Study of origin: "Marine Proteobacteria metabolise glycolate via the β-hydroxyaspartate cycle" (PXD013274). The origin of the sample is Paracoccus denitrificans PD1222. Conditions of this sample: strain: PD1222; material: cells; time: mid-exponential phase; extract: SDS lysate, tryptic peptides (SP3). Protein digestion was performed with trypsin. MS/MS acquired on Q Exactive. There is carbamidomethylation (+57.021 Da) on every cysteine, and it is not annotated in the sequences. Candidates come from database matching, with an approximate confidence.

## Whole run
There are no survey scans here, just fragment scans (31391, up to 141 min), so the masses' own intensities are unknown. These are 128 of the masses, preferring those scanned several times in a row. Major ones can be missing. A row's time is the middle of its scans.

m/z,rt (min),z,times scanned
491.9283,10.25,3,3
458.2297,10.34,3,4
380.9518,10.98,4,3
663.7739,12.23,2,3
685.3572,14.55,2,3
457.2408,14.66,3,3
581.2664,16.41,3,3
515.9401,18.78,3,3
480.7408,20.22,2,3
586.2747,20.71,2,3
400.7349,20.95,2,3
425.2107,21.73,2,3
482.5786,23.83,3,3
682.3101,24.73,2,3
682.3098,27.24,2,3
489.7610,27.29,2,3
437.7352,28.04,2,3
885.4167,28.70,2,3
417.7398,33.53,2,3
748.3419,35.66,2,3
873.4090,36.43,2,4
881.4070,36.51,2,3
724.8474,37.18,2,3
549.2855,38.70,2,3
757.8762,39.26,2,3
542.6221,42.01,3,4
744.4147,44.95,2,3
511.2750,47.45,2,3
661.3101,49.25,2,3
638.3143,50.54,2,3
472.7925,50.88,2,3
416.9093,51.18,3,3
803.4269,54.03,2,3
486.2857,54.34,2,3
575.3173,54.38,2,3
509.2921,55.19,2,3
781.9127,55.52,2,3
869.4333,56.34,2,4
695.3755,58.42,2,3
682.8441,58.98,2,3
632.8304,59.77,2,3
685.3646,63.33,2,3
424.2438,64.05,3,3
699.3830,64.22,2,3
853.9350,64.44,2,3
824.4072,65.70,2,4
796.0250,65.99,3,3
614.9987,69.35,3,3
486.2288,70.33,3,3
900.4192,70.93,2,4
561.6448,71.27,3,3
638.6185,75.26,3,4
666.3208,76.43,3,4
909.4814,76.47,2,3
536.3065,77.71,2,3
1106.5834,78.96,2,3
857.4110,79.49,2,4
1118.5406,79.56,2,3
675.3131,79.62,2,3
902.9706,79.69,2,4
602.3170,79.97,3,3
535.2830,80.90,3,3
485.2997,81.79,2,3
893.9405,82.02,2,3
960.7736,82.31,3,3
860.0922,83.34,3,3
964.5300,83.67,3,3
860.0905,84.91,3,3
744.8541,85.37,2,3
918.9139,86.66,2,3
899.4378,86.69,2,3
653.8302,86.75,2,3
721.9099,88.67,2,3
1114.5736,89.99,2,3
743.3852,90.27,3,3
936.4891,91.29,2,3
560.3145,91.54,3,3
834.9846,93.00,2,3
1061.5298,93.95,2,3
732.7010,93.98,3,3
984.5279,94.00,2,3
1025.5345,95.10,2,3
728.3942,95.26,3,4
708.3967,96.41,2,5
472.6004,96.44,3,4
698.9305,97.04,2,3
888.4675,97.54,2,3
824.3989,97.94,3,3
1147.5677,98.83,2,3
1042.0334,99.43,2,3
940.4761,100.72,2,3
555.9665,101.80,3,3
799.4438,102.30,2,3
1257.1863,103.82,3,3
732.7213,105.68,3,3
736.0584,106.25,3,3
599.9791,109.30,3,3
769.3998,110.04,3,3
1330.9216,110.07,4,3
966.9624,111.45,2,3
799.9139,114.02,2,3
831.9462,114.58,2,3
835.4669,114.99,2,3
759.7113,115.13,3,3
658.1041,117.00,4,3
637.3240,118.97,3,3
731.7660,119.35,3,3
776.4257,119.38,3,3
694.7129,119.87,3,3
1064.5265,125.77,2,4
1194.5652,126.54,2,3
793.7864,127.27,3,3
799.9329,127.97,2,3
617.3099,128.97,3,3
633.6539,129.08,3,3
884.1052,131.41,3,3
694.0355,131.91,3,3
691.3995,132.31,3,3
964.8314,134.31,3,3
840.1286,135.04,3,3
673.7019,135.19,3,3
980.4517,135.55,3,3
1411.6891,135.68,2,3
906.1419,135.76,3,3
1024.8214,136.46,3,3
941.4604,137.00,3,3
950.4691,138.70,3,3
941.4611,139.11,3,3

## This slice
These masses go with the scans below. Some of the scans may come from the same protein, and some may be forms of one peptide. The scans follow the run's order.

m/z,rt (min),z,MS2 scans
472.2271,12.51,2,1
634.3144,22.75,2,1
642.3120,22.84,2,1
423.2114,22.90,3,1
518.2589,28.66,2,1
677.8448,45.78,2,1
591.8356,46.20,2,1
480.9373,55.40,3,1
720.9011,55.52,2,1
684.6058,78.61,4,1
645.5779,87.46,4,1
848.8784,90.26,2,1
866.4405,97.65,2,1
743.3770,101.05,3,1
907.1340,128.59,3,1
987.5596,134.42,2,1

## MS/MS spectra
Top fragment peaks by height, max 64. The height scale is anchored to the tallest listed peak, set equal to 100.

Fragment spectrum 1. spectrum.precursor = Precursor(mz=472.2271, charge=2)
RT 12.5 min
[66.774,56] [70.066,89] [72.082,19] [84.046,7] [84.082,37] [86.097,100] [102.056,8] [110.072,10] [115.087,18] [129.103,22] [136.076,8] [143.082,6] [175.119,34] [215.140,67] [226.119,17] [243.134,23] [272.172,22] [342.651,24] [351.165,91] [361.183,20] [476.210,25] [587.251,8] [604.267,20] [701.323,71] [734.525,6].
Likeliest peptide: LEPQDADR
Probability correct: 0.99
Interpreted peaks: 70.066 is Imm-P, 84.046 is Imm-E-H2O, 86.097 is Imm-L/I, 102.056 is Imm-E, 175.119 is y1+, 215.140 is a2+, 226.119 is int PQ, 243.134 is b2+, 342.651 is y6-NH3++, 351.165 is y6++, 361.183 is y3+, 476.210 is y4+, 604.267 is y5+, 701.323 is y6+

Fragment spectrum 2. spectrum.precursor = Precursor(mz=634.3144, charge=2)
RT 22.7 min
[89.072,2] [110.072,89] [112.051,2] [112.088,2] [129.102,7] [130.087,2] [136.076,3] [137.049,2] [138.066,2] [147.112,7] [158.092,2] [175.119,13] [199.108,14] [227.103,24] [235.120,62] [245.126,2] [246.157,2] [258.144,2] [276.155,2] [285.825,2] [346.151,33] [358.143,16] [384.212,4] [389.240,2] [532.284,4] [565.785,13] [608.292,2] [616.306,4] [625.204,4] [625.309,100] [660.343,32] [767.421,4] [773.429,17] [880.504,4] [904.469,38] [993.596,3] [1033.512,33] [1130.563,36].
Likeliest peptide: HPEMLGAGNVSR
Probability correct: 0.99
Interpreted peaks: 110.072 is Imm-H, 112.088 is Imm-R-NH3, 158.092 is y1-NH3+, 175.119 is y1+, 199.108 is int PE-CO, 227.103 is int PE, 235.120 is b2+, 245.126 is y2-NH3+, 346.151 is b3-H2O+, 358.143 is int PEM, 532.284 is y5+, 565.785 is y11++, 608.292 is b5+, 625.309 is precursor-H2O++, 660.343 is y7+, 773.429 is y8+, 904.469 is y9+, 1033.512 is y10+, 1130.563 is y11+

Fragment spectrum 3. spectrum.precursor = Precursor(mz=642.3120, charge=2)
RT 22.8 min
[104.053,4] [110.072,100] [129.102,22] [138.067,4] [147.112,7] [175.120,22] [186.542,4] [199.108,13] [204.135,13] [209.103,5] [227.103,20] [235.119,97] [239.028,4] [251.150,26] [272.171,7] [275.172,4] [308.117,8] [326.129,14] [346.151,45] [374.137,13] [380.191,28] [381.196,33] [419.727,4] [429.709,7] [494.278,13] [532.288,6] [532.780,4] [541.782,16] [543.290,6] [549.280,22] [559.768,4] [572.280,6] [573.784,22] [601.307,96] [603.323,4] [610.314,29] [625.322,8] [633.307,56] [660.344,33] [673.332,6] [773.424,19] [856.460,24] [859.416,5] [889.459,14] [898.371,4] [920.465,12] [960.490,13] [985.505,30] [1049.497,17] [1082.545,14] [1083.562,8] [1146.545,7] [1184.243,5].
Against scan 2, this peptide measures about 16.00 Da heavier. The peaks in common include scan 2's b2+, y1+, y5+, y7+ and y8+. Moved by the same mass, divided by the ion's charge: scan 2's y9+ to 920.465, y10+ to 1049.497, y11++ to 573.784.
Likeliest peptide: HPEM[Oxidation]LGAGNVSR
Probability correct: 0.99
Interpreted peaks: 104.053 is Imm-M, 110.072 is Imm-H, 175.120 is y1+, 199.108 is int PE-CO, 227.103 is int PE, 235.119 is b2+, 346.151 is b3-H2O+, 374.137 is int PEM[Oxidation], 532.288 is y5+, 541.782 is y11-CH4SO++, 573.784 is y11++, 603.323 is y6+, 610.314 is precursor-CH4SO++, 633.307 is precursor-H2O++, 660.344 is y7+, 773.424 is y8+, 856.460 is y9-CH4SO+, 920.465 is y9+, 985.505 is y10-CH4SO+, 1049.497 is y10+

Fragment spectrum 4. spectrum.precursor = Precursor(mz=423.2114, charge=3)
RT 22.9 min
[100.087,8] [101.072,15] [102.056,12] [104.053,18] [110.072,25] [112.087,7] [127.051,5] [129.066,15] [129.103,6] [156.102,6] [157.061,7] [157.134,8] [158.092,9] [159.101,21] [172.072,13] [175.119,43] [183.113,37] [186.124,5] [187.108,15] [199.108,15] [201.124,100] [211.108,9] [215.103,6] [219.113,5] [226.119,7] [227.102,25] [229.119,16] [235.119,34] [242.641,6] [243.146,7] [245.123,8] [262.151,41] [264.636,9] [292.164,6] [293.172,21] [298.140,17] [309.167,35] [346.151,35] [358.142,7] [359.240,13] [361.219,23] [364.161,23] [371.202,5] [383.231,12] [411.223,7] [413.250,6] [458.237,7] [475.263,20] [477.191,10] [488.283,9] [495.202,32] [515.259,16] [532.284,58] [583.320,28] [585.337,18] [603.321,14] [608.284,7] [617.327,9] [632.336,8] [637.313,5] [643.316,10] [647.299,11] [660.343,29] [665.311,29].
Same neutral mass as scan 2, in a different charge state and at about the same time. Recurring here: scan 2's b2+, b5+, y1+, y5+ and y7+.
Likeliest peptide: HPEMLGAGNVSR
Probability correct: 0.99
Interpreted peaks: 101.072 is int GA-CO, 102.056 is Imm-E, 104.053 is Imm-M, 110.072 is Imm-H, 112.087 is Imm-R-NH3, 129.066 is int GA, 158.092 is y1-NH3+, 172.072 is int GN, 175.119 is y1+, 187.108 is int VS, 199.108 is int PE-CO, 227.102 is int PE, 235.119 is b2+, 245.123 is y2-NH3+, 262.151 is y2+, 346.151 is b3-H2O+, 358.142 is int PEM, 361.219 is y3+, 364.161 is b3+, 458.237 is y4-NH3+, 475.263 is y4+, 477.191 is b4-H2O+, 495.202 is b4+, 515.259 is y5-NH3+, 532.284 is y5+, 603.321 is y6+, 608.284 is b5+, 637.313 is a6+, 643.316 is y7-NH3+, 647.299 is b6-H2O+, 660.343 is y7+, 665.311 is b6+

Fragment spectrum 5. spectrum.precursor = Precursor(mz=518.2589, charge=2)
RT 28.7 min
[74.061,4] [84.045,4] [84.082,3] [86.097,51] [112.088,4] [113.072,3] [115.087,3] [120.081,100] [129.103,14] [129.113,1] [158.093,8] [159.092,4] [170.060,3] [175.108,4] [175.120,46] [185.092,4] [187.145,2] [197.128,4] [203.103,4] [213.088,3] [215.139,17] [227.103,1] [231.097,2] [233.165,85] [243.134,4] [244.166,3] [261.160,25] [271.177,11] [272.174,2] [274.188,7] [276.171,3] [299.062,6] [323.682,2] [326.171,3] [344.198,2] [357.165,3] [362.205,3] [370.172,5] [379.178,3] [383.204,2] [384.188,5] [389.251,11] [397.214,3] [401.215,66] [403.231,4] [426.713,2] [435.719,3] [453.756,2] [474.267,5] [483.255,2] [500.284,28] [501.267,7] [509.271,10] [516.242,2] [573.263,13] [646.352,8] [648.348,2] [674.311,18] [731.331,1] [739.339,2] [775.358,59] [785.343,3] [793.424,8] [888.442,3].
Likeliest peptide: FLTTGDPER
Probability correct: 0.99
Interpreted peaks: 74.061 is Imm-T, 84.045 is Imm-E-H2O, 86.097 is Imm-L/I, 112.088 is Imm-R-NH3, 120.081 is Imm-F, 129.113 is Imm-R, 158.093 is y1-NH3+, 175.108 is int TT-CO, 175.120 is y1+, 185.092 is int DP-CO, 187.145 is int LT-CO, 197.128 is int LT-H2O, 203.103 is int TT, 213.088 is int DP, 215.139 is int LT, 227.103 is int PE, 233.165 is a2+, 261.160 is b2+, 344.198 is b3-H2O+, 362.205 is b3+, 379.178 is y7-H2O++, 383.204 is y3-H2O+, 384.188 is y3-NH3+, 401.215 is y3+, 435.719 is y8-H2O++, 516.242 is y4+, 573.263 is y5+, 674.311 is y6+, 775.358 is y7+, 888.442 is y8+

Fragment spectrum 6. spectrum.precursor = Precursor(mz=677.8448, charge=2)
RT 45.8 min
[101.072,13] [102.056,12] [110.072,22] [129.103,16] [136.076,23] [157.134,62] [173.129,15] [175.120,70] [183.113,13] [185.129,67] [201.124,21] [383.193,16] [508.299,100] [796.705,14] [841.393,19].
Likeliest peptide: ALESIMSDPHVR
Probability correct: 0.90
Interpreted peaks: 102.056 is Imm-E, 110.072 is Imm-H, 157.134 is a2+, 173.129 is int SI-CO, 175.120 is y1+, 183.113 is int SI-H2O, 185.129 is b2+, 201.124 is int SI, 383.193 is b4-H2O+, 508.299 is y4+, 841.393 is y7+

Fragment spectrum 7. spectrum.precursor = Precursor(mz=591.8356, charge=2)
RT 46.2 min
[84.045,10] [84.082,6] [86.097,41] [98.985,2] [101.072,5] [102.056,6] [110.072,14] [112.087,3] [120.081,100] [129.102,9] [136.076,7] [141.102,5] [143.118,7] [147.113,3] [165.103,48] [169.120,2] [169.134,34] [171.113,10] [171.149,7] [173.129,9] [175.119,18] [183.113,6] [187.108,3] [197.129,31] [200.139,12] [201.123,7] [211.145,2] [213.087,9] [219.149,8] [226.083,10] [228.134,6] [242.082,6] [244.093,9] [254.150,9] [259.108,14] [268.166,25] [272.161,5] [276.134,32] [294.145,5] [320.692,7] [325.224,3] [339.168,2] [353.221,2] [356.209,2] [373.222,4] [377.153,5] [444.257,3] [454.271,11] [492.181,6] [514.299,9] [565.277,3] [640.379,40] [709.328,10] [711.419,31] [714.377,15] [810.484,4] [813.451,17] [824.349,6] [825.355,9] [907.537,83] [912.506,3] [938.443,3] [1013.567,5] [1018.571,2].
Likeliest peptide: FQPVAPVAPTR
Probability correct: 0.99
Interpreted peaks: 84.045 is Imm-Q-NH3, 101.072 is Imm-Q, 112.087 is Imm-R-NH3, 120.081 is Imm-F, 169.134 is int PV-CO, 175.119 is y1+, 197.129 is int PV, 259.108 is b2-NH3+, 268.166 is int PVA, 276.134 is b2+, 320.692 is y6++, 356.209 is y7++, 373.222 is y3+, 444.257 is y4+, 454.271 is y9++, 640.379 is y6+, 711.419 is y7+, 810.484 is y8+, 907.537 is y9+, 1018.571 is y10-NH3+
Likely interfering peptide: VATVVAEPLER [z=2] - 171.113 is b2+, 272.161 is b3+, 514.299 is y4+, 714.377 is y6+, 813.451 is y7+, 1013.567 is y9+

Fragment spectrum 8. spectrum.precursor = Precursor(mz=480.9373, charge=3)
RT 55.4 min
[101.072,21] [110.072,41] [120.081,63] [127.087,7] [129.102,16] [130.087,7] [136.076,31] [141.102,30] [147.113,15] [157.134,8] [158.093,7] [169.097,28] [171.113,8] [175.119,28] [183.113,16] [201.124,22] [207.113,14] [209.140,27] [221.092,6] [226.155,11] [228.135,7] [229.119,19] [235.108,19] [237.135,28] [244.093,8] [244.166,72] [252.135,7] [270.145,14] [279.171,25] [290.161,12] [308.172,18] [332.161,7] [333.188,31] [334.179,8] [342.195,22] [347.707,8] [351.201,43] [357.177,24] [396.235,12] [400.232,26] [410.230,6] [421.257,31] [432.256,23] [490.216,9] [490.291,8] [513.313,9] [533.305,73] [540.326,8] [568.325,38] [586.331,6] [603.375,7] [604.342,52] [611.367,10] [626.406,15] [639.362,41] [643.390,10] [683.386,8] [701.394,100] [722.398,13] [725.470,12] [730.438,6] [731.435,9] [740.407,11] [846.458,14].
Likeliest peptide: HVALFATPATVASR
Probability correct: 0.99
Interpreted peaks: 110.072 is Imm-H, 120.081 is Imm-F, 141.102 is int PA-CO, 158.093 is y1-NH3+, 169.097 is int PA, 171.113 is int VA, 175.119 is y1+, 183.113 is int TV-H2O, 201.124 is int TV, 209.140 is a2+, 237.135 is b2+, 252.135 is int ATP-H2O, 270.145 is int ATP, 290.161 is b3-H2O+, 308.172 is b3+, 333.188 is y3+, 342.195 is y7-H2O++, 351.201 is y7++, 410.230 is b8-H2O++, 421.257 is b4+, 432.256 is y4+, 533.305 is y5+, 568.325 is b5+, 586.331 is y6-H2O+, 604.342 is y6+, 611.367 is a6+, 639.362 is b6+, 683.386 is y7-H2O+, 701.394 is y7+, 722.398 is b7-H2O+, 740.407 is b7+

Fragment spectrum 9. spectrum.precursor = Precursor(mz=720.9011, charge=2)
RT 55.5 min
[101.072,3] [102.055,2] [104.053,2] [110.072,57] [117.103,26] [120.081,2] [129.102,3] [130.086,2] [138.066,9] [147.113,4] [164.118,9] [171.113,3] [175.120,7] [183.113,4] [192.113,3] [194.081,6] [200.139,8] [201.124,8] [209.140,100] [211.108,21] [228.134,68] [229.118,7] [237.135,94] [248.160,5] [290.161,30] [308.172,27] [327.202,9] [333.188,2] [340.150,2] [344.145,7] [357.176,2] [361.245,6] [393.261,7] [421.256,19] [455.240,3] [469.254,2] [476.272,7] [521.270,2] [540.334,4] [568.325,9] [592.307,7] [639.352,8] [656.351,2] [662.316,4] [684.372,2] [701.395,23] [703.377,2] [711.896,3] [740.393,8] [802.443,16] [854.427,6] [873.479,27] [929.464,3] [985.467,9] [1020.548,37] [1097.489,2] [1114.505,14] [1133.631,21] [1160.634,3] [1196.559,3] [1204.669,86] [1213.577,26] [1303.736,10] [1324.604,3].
The same neutral mass as scan 8, in a different charge state and at about the same time. Shared peaks include scan 8's b2+, b3+, b4+, b5+, y1+, y3+ and y7+.
Likeliest peptide: HVALFATPATVASR
Probability correct: 0.99
Interpreted peaks: 110.072 is Imm-H, 120.081 is Imm-F, 171.113 is int VA, 175.120 is y1+, 183.113 is int TV-H2O, 201.124 is int TV, 209.140 is a2+, 237.135 is b2+, 290.161 is b3-H2O+, 308.172 is b3+, 333.188 is y3+, 393.261 is a4+, 421.256 is b4+, 568.325 is b5+, 684.372 is y7-NH3+, 701.395 is y7+, 711.896 is precursor-H2O++, 802.443 is y8+, 873.479 is y9+, 1020.548 is y10+, 1133.631 is y11+, 1204.669 is y12+, 1303.736 is y13+
Likely interfering peptide: VQVEMNTYDLTK [z=2] - 147.113 is y1+, 228.134 is b2+, 248.160 is y2+, 327.202 is b3+, 361.245 is y3+, 476.272 is y4+, 854.427 is y7+, 985.467 is y8+, 1114.505 is y9+, 1213.577 is y10+

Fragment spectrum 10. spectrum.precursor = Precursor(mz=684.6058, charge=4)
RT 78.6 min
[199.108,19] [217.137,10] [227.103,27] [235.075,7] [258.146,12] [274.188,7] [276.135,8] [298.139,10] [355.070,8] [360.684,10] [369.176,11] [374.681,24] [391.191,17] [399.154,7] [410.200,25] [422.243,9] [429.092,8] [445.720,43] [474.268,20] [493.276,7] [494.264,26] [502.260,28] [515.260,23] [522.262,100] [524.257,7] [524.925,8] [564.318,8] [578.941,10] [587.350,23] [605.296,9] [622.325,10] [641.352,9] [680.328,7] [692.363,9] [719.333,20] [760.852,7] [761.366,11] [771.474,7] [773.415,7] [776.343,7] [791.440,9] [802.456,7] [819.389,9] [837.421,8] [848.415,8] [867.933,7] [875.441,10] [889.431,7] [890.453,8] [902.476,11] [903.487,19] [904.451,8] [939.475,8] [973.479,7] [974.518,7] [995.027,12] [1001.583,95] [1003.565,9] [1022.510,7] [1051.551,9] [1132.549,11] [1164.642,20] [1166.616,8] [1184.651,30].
Likeliest peptide: RMPHPEAAILGCTHYPLVQAAFQK
Probability correct: 0.99
Interpreted peaks: 199.108 is int PE-CO, 227.103 is int PE, 258.146 is y2-NH3+, 276.135 is int FQ, 298.139 is int PEA, 369.176 is int PEAA, 374.681 is b6++, 410.200 is b7++, 422.243 is y3+, 445.720 is b8++, 493.276 is y4+, 494.264 is a4+, 502.260 is b9++, 522.262 is b4+, 564.318 is y5+, 578.941 is b15+++, 692.363 is y6+, 791.440 is y7+, 819.389 is b7+, 1001.583 is y9+, 1022.510 is b18++, 1164.642 is y10+

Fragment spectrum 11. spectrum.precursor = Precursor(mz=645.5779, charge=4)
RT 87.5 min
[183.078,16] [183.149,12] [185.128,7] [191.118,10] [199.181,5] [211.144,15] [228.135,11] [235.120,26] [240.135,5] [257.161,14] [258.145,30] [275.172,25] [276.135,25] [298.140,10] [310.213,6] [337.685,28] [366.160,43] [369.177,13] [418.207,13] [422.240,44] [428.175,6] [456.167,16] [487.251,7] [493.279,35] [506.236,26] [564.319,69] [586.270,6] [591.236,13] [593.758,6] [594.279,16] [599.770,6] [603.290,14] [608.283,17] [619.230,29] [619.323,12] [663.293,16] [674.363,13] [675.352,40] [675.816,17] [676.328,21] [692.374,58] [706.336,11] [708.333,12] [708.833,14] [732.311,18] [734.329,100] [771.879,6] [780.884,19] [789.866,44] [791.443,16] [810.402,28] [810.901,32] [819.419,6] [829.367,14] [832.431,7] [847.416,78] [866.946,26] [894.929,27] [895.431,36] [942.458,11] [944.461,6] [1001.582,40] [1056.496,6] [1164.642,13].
Compared with scan 10, the neutral mass is about 156.11 Da lighter. The peaks in common include that scan's y3+, y4+, y5+, y6+, y7+, y9+ and y10+. Shifted by that mass, divided by the ion's charge: scan 10's b4+ to 366.160 (b3+ here), b7+ to 663.293 (b6+ here), b18++ to 944.461 (b17++ here).
Likeliest peptide: MPHPEAAILGCTHYPLVQAAFQK
Probability correct: 0.99
Interpreted peaks: 183.149 is int PL-CO, 185.128 is int AI, 211.144 is int PL, 228.135 is int VQ, 235.120 is int PH, 257.161 is y2-H2O+, 258.145 is y2-NH3+, 275.172 is y2+, 276.135 is int FQ, 298.140 is int PEA, 310.213 is int PLV, 366.160 is b3+, 369.177 is int PEAA, 418.207 is int QAAF, 422.240 is y3+, 456.167 is int GCTH, 493.279 is y4+, 564.319 is y5+, 603.290 is int PHPEAA, 663.293 is b6+, 675.352 is y6-NH3+, 692.374 is y6+, 706.336 is a7+, 708.333 is b13++, 708.833 is b13++ iso1, 734.329 is b7+, 789.866 is b14++, 791.443 is y7+, 810.402 is y14++, 810.901 is y14++ iso1, 819.419 is a8+, 847.416 is b8+, 866.946 is y15++, 894.929 is b16++, 895.431 is b16++ iso1, 944.461 is b17++, 1001.582 is y9+, 1164.642 is y10+

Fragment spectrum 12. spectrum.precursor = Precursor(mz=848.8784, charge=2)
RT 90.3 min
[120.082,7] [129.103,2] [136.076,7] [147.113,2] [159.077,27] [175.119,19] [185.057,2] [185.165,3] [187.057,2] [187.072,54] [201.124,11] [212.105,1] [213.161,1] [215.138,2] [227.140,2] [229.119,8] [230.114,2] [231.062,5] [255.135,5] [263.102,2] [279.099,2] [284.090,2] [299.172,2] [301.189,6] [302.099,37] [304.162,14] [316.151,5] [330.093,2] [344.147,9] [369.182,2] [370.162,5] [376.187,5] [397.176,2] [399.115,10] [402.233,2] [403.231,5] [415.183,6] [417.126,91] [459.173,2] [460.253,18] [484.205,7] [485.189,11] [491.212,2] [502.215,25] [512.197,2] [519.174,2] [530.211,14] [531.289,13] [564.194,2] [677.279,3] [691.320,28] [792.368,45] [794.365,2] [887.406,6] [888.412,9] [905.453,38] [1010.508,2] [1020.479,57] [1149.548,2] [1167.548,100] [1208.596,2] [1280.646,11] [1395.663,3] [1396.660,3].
Likeliest peptide: DADDIFDLTCAGVER
Probability correct: 0.99
Interpreted peaks: 120.082 is Imm-F, 159.077 is a2+, 175.119 is y1+, 187.072 is b2+, 201.124 is int DI-CO, 215.138 is int LT, 229.119 is int DI, 231.062 is int DD, 263.102 is int FD, 284.090 is b3-H2O+, 302.099 is b3+, 304.162 is y2+, 344.147 is int DDI, 376.187 is int DIF, 399.115 is b4-H2O+, 403.231 is y3+, 415.183 is int ADDI, 417.126 is b4+, 460.253 is y4+, 491.212 is int DDIF, 502.215 is a5+, 512.197 is b5-H2O+, 530.211 is b5+, 531.289 is y5+, 677.279 is b6+, 691.320 is y6+, 792.368 is y7+, 905.453 is y8+, 1020.479 is y9+, 1149.548 is y10-H2O+, 1167.548 is y10+, 1395.663 is y12+, 1396.660 is y12+ iso1

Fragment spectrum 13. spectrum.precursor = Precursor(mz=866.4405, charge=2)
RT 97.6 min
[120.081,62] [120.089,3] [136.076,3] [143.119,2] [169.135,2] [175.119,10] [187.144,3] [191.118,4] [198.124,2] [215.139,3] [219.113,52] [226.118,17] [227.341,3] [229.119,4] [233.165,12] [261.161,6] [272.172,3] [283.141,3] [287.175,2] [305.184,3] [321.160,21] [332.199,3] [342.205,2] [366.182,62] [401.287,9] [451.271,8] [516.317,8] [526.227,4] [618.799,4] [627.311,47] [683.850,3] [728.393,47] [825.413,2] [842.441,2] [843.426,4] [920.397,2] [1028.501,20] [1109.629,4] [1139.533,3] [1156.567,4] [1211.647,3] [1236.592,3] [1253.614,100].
Likeliest peptide: FAFLPQGQDPDDLIR
Probability correct: 0.99
Interpreted peaks: 120.081 is Imm-F, 175.119 is y1+, 191.118 is a2+, 198.124 is int PQ-CO, 219.113 is b2+, 226.118 is int PQ, 229.119 is int DL, 233.165 is int FL-CO, 261.161 is int FL, 283.141 is int PQG, 332.199 is int AFL, 342.205 is int DLI, 366.182 is b3+, 401.287 is y3+, 516.317 is y4+, 526.227 is int PQGQD, 618.799 is y11-NH3++, 627.311 is y11++, 683.850 is y12++, 728.393 is y6+, 825.413 is y7-H2O+, 843.426 is y7+, 1028.501 is y9+, 1139.533 is y10-NH3+, 1156.567 is y10+, 1236.592 is y11-NH3+, 1253.614 is y11+

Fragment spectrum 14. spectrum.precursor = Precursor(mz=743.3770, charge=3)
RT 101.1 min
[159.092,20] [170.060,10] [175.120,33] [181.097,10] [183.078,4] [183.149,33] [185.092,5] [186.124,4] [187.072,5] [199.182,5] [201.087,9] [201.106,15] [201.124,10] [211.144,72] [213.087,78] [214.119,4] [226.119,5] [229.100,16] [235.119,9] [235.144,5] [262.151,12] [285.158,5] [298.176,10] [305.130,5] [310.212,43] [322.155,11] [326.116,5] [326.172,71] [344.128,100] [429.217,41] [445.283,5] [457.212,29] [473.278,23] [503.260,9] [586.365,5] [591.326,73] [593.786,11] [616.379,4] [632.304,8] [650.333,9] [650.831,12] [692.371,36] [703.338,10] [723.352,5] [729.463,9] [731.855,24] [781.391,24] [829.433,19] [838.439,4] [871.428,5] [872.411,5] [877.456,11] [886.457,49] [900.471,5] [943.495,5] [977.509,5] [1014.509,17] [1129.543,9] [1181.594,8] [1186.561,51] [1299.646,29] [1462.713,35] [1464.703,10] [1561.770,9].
Likeliest peptide: MPDLPLVYLGDNAHTPYGVR
Probability correct: 0.99
Interpreted peaks: 175.120 is y1+, 183.149 is int LP-CO, 185.092 is int PD-CO, 201.106 is a2+, 211.144 is int LP, 213.087 is int PD, 229.100 is b2+, 310.212 is int PLV, 326.116 is b3-H2O+, 326.172 is int PDL, 344.128 is b3+, 429.217 is a4+, 457.212 is b4+, 473.278 is int PLVY, 586.365 is int PLVYL, 591.326 is y5+, 593.786 is y11++, 650.333 is y12++, 650.831 is y12++ iso1, 692.371 is y6+, 723.352 is y13-NH3++, 731.855 is y13++, 781.391 is y14++, 829.433 is y7+, 877.456 is y16-H2O++, 886.457 is y16++, 900.471 is y8+, 1014.509 is y9+, 1129.543 is y10+, 1186.561 is y11+, 1299.646 is y12+, 1462.713 is y13+, 1561.770 is y14+

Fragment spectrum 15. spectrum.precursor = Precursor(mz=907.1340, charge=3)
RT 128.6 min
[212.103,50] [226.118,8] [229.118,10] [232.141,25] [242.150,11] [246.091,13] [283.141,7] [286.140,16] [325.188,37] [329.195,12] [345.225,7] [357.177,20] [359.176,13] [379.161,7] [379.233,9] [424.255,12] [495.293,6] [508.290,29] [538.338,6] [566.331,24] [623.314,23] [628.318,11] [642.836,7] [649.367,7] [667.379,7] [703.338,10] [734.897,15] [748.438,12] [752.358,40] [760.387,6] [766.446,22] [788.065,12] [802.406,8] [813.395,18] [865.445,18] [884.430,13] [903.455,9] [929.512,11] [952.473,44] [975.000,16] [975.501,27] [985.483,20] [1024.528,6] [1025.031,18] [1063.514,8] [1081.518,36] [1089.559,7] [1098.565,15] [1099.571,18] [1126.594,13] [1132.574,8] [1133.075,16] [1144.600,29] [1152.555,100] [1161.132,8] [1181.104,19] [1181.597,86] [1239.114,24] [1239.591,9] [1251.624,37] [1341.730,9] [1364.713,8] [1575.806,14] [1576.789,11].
Likeliest peptide: ALGPQVTVYSQPNLVAESLEDYLGR
Probability correct: 0.99
Interpreted peaks: 212.103 is int PN, 226.118 is int PQ, 232.141 is y2+, 242.150 is b3+, 283.141 is int GPQ, 325.188 is int PQV, 345.225 is y3+, 379.161 is int YSQ, 424.255 is int PNLV, 495.293 is int PNLVA, 508.290 is y4+, 538.338 is a6+, 566.331 is b6+, 623.314 is y5+, 649.367 is b7-H2O+, 667.379 is b7+, 748.438 is b8-H2O+, 752.358 is y6+, 766.446 is b8+, 865.445 is y7+, 929.512 is b9+, 952.473 is y8+, 1063.514 is y9-H2O+, 1081.518 is y9+, 1126.594 is b11-H2O+, 1144.600 is b11+, 1152.555 is y10+, 1251.624 is y11+, 1364.713 is y12+, 1575.806 is y14+

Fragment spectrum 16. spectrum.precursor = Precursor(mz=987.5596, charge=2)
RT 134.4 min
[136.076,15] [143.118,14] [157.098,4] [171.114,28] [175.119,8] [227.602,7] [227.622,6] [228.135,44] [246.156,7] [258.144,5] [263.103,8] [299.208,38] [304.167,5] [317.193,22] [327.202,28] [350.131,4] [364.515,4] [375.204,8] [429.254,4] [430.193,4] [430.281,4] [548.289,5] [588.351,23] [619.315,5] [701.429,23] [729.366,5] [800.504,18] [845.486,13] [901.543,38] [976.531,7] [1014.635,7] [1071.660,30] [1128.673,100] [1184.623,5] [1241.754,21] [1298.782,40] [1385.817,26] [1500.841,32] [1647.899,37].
Likeliest peptide: AVGVFDSGLGGLTVLSAIAAR
Probability correct: 0.99
Interpreted peaks: 143.118 is a2+, 157.098 is int VG, 171.114 is b2+, 175.119 is y1+, 228.135 is b3+, 246.156 is y2+, 258.144 is int SGL, 263.103 is int FD, 299.208 is a4+, 304.167 is int GVF, 317.193 is y3+, 327.202 is b4+, 430.281 is y4+, 588.351 is y6+, 701.429 is y7+, 800.504 is y8+, 901.543 is y9+, 1014.635 is y10+, 1071.660 is y11+, 1128.673 is y12+, 1241.754 is y13+, 1298.782 is y14+, 1385.817 is y15+, 1500.841 is y16+, 1647.899 is y17+

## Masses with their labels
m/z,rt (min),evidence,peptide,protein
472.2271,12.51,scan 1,LEPQDADR,dnaG
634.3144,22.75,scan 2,HPEMLGAGNVSR,murI
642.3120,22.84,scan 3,HPEM[Oxidation]LGAGNVSR,murI
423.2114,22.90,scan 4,HPEMLGAGNVSR,murI
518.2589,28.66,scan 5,FLTTGDPER,murI
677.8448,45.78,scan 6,ALESIMSDPHVR,dnaG
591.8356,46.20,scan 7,FQPVAPVAPTR,dnaG
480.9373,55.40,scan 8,HVALFATPATVASR,murI
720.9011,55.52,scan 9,HVALFATPATVASR,murI
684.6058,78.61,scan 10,RMPHPEAAILGCTHYPLVQAAFQK,murI
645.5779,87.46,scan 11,MPHPEAAILGCTHYPLVQAAFQK,murI
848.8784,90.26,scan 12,DADDIFDLTCAGVER,murI
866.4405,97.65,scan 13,FAFLPQGQDPDDLIR,dnaG
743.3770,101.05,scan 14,MPDLPLVYLGDNAHTPYGVR,murI
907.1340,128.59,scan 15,ALGPQVTVYSQPNLVAESLEDYLGR,murI
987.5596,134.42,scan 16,AVGVFDSGLGGLTVLSAIAAR,murI

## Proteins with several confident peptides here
- Scans 1, 6, 7 and 13: 4 peptides of DNA primase (dnaG, A1B9E5). These scans cover residues 340-354, 456-466, 509-516 and 535-546 of its 646 residues.
- Scans 2, 3, 4, 5, 8, 9, 10, 11, 12, 14, 15 and 16: 9 peptides of Glutamate racemase (murI, A1B945). These scans cover residues 2-57, 121-134 and 183-252 of its 270 residues.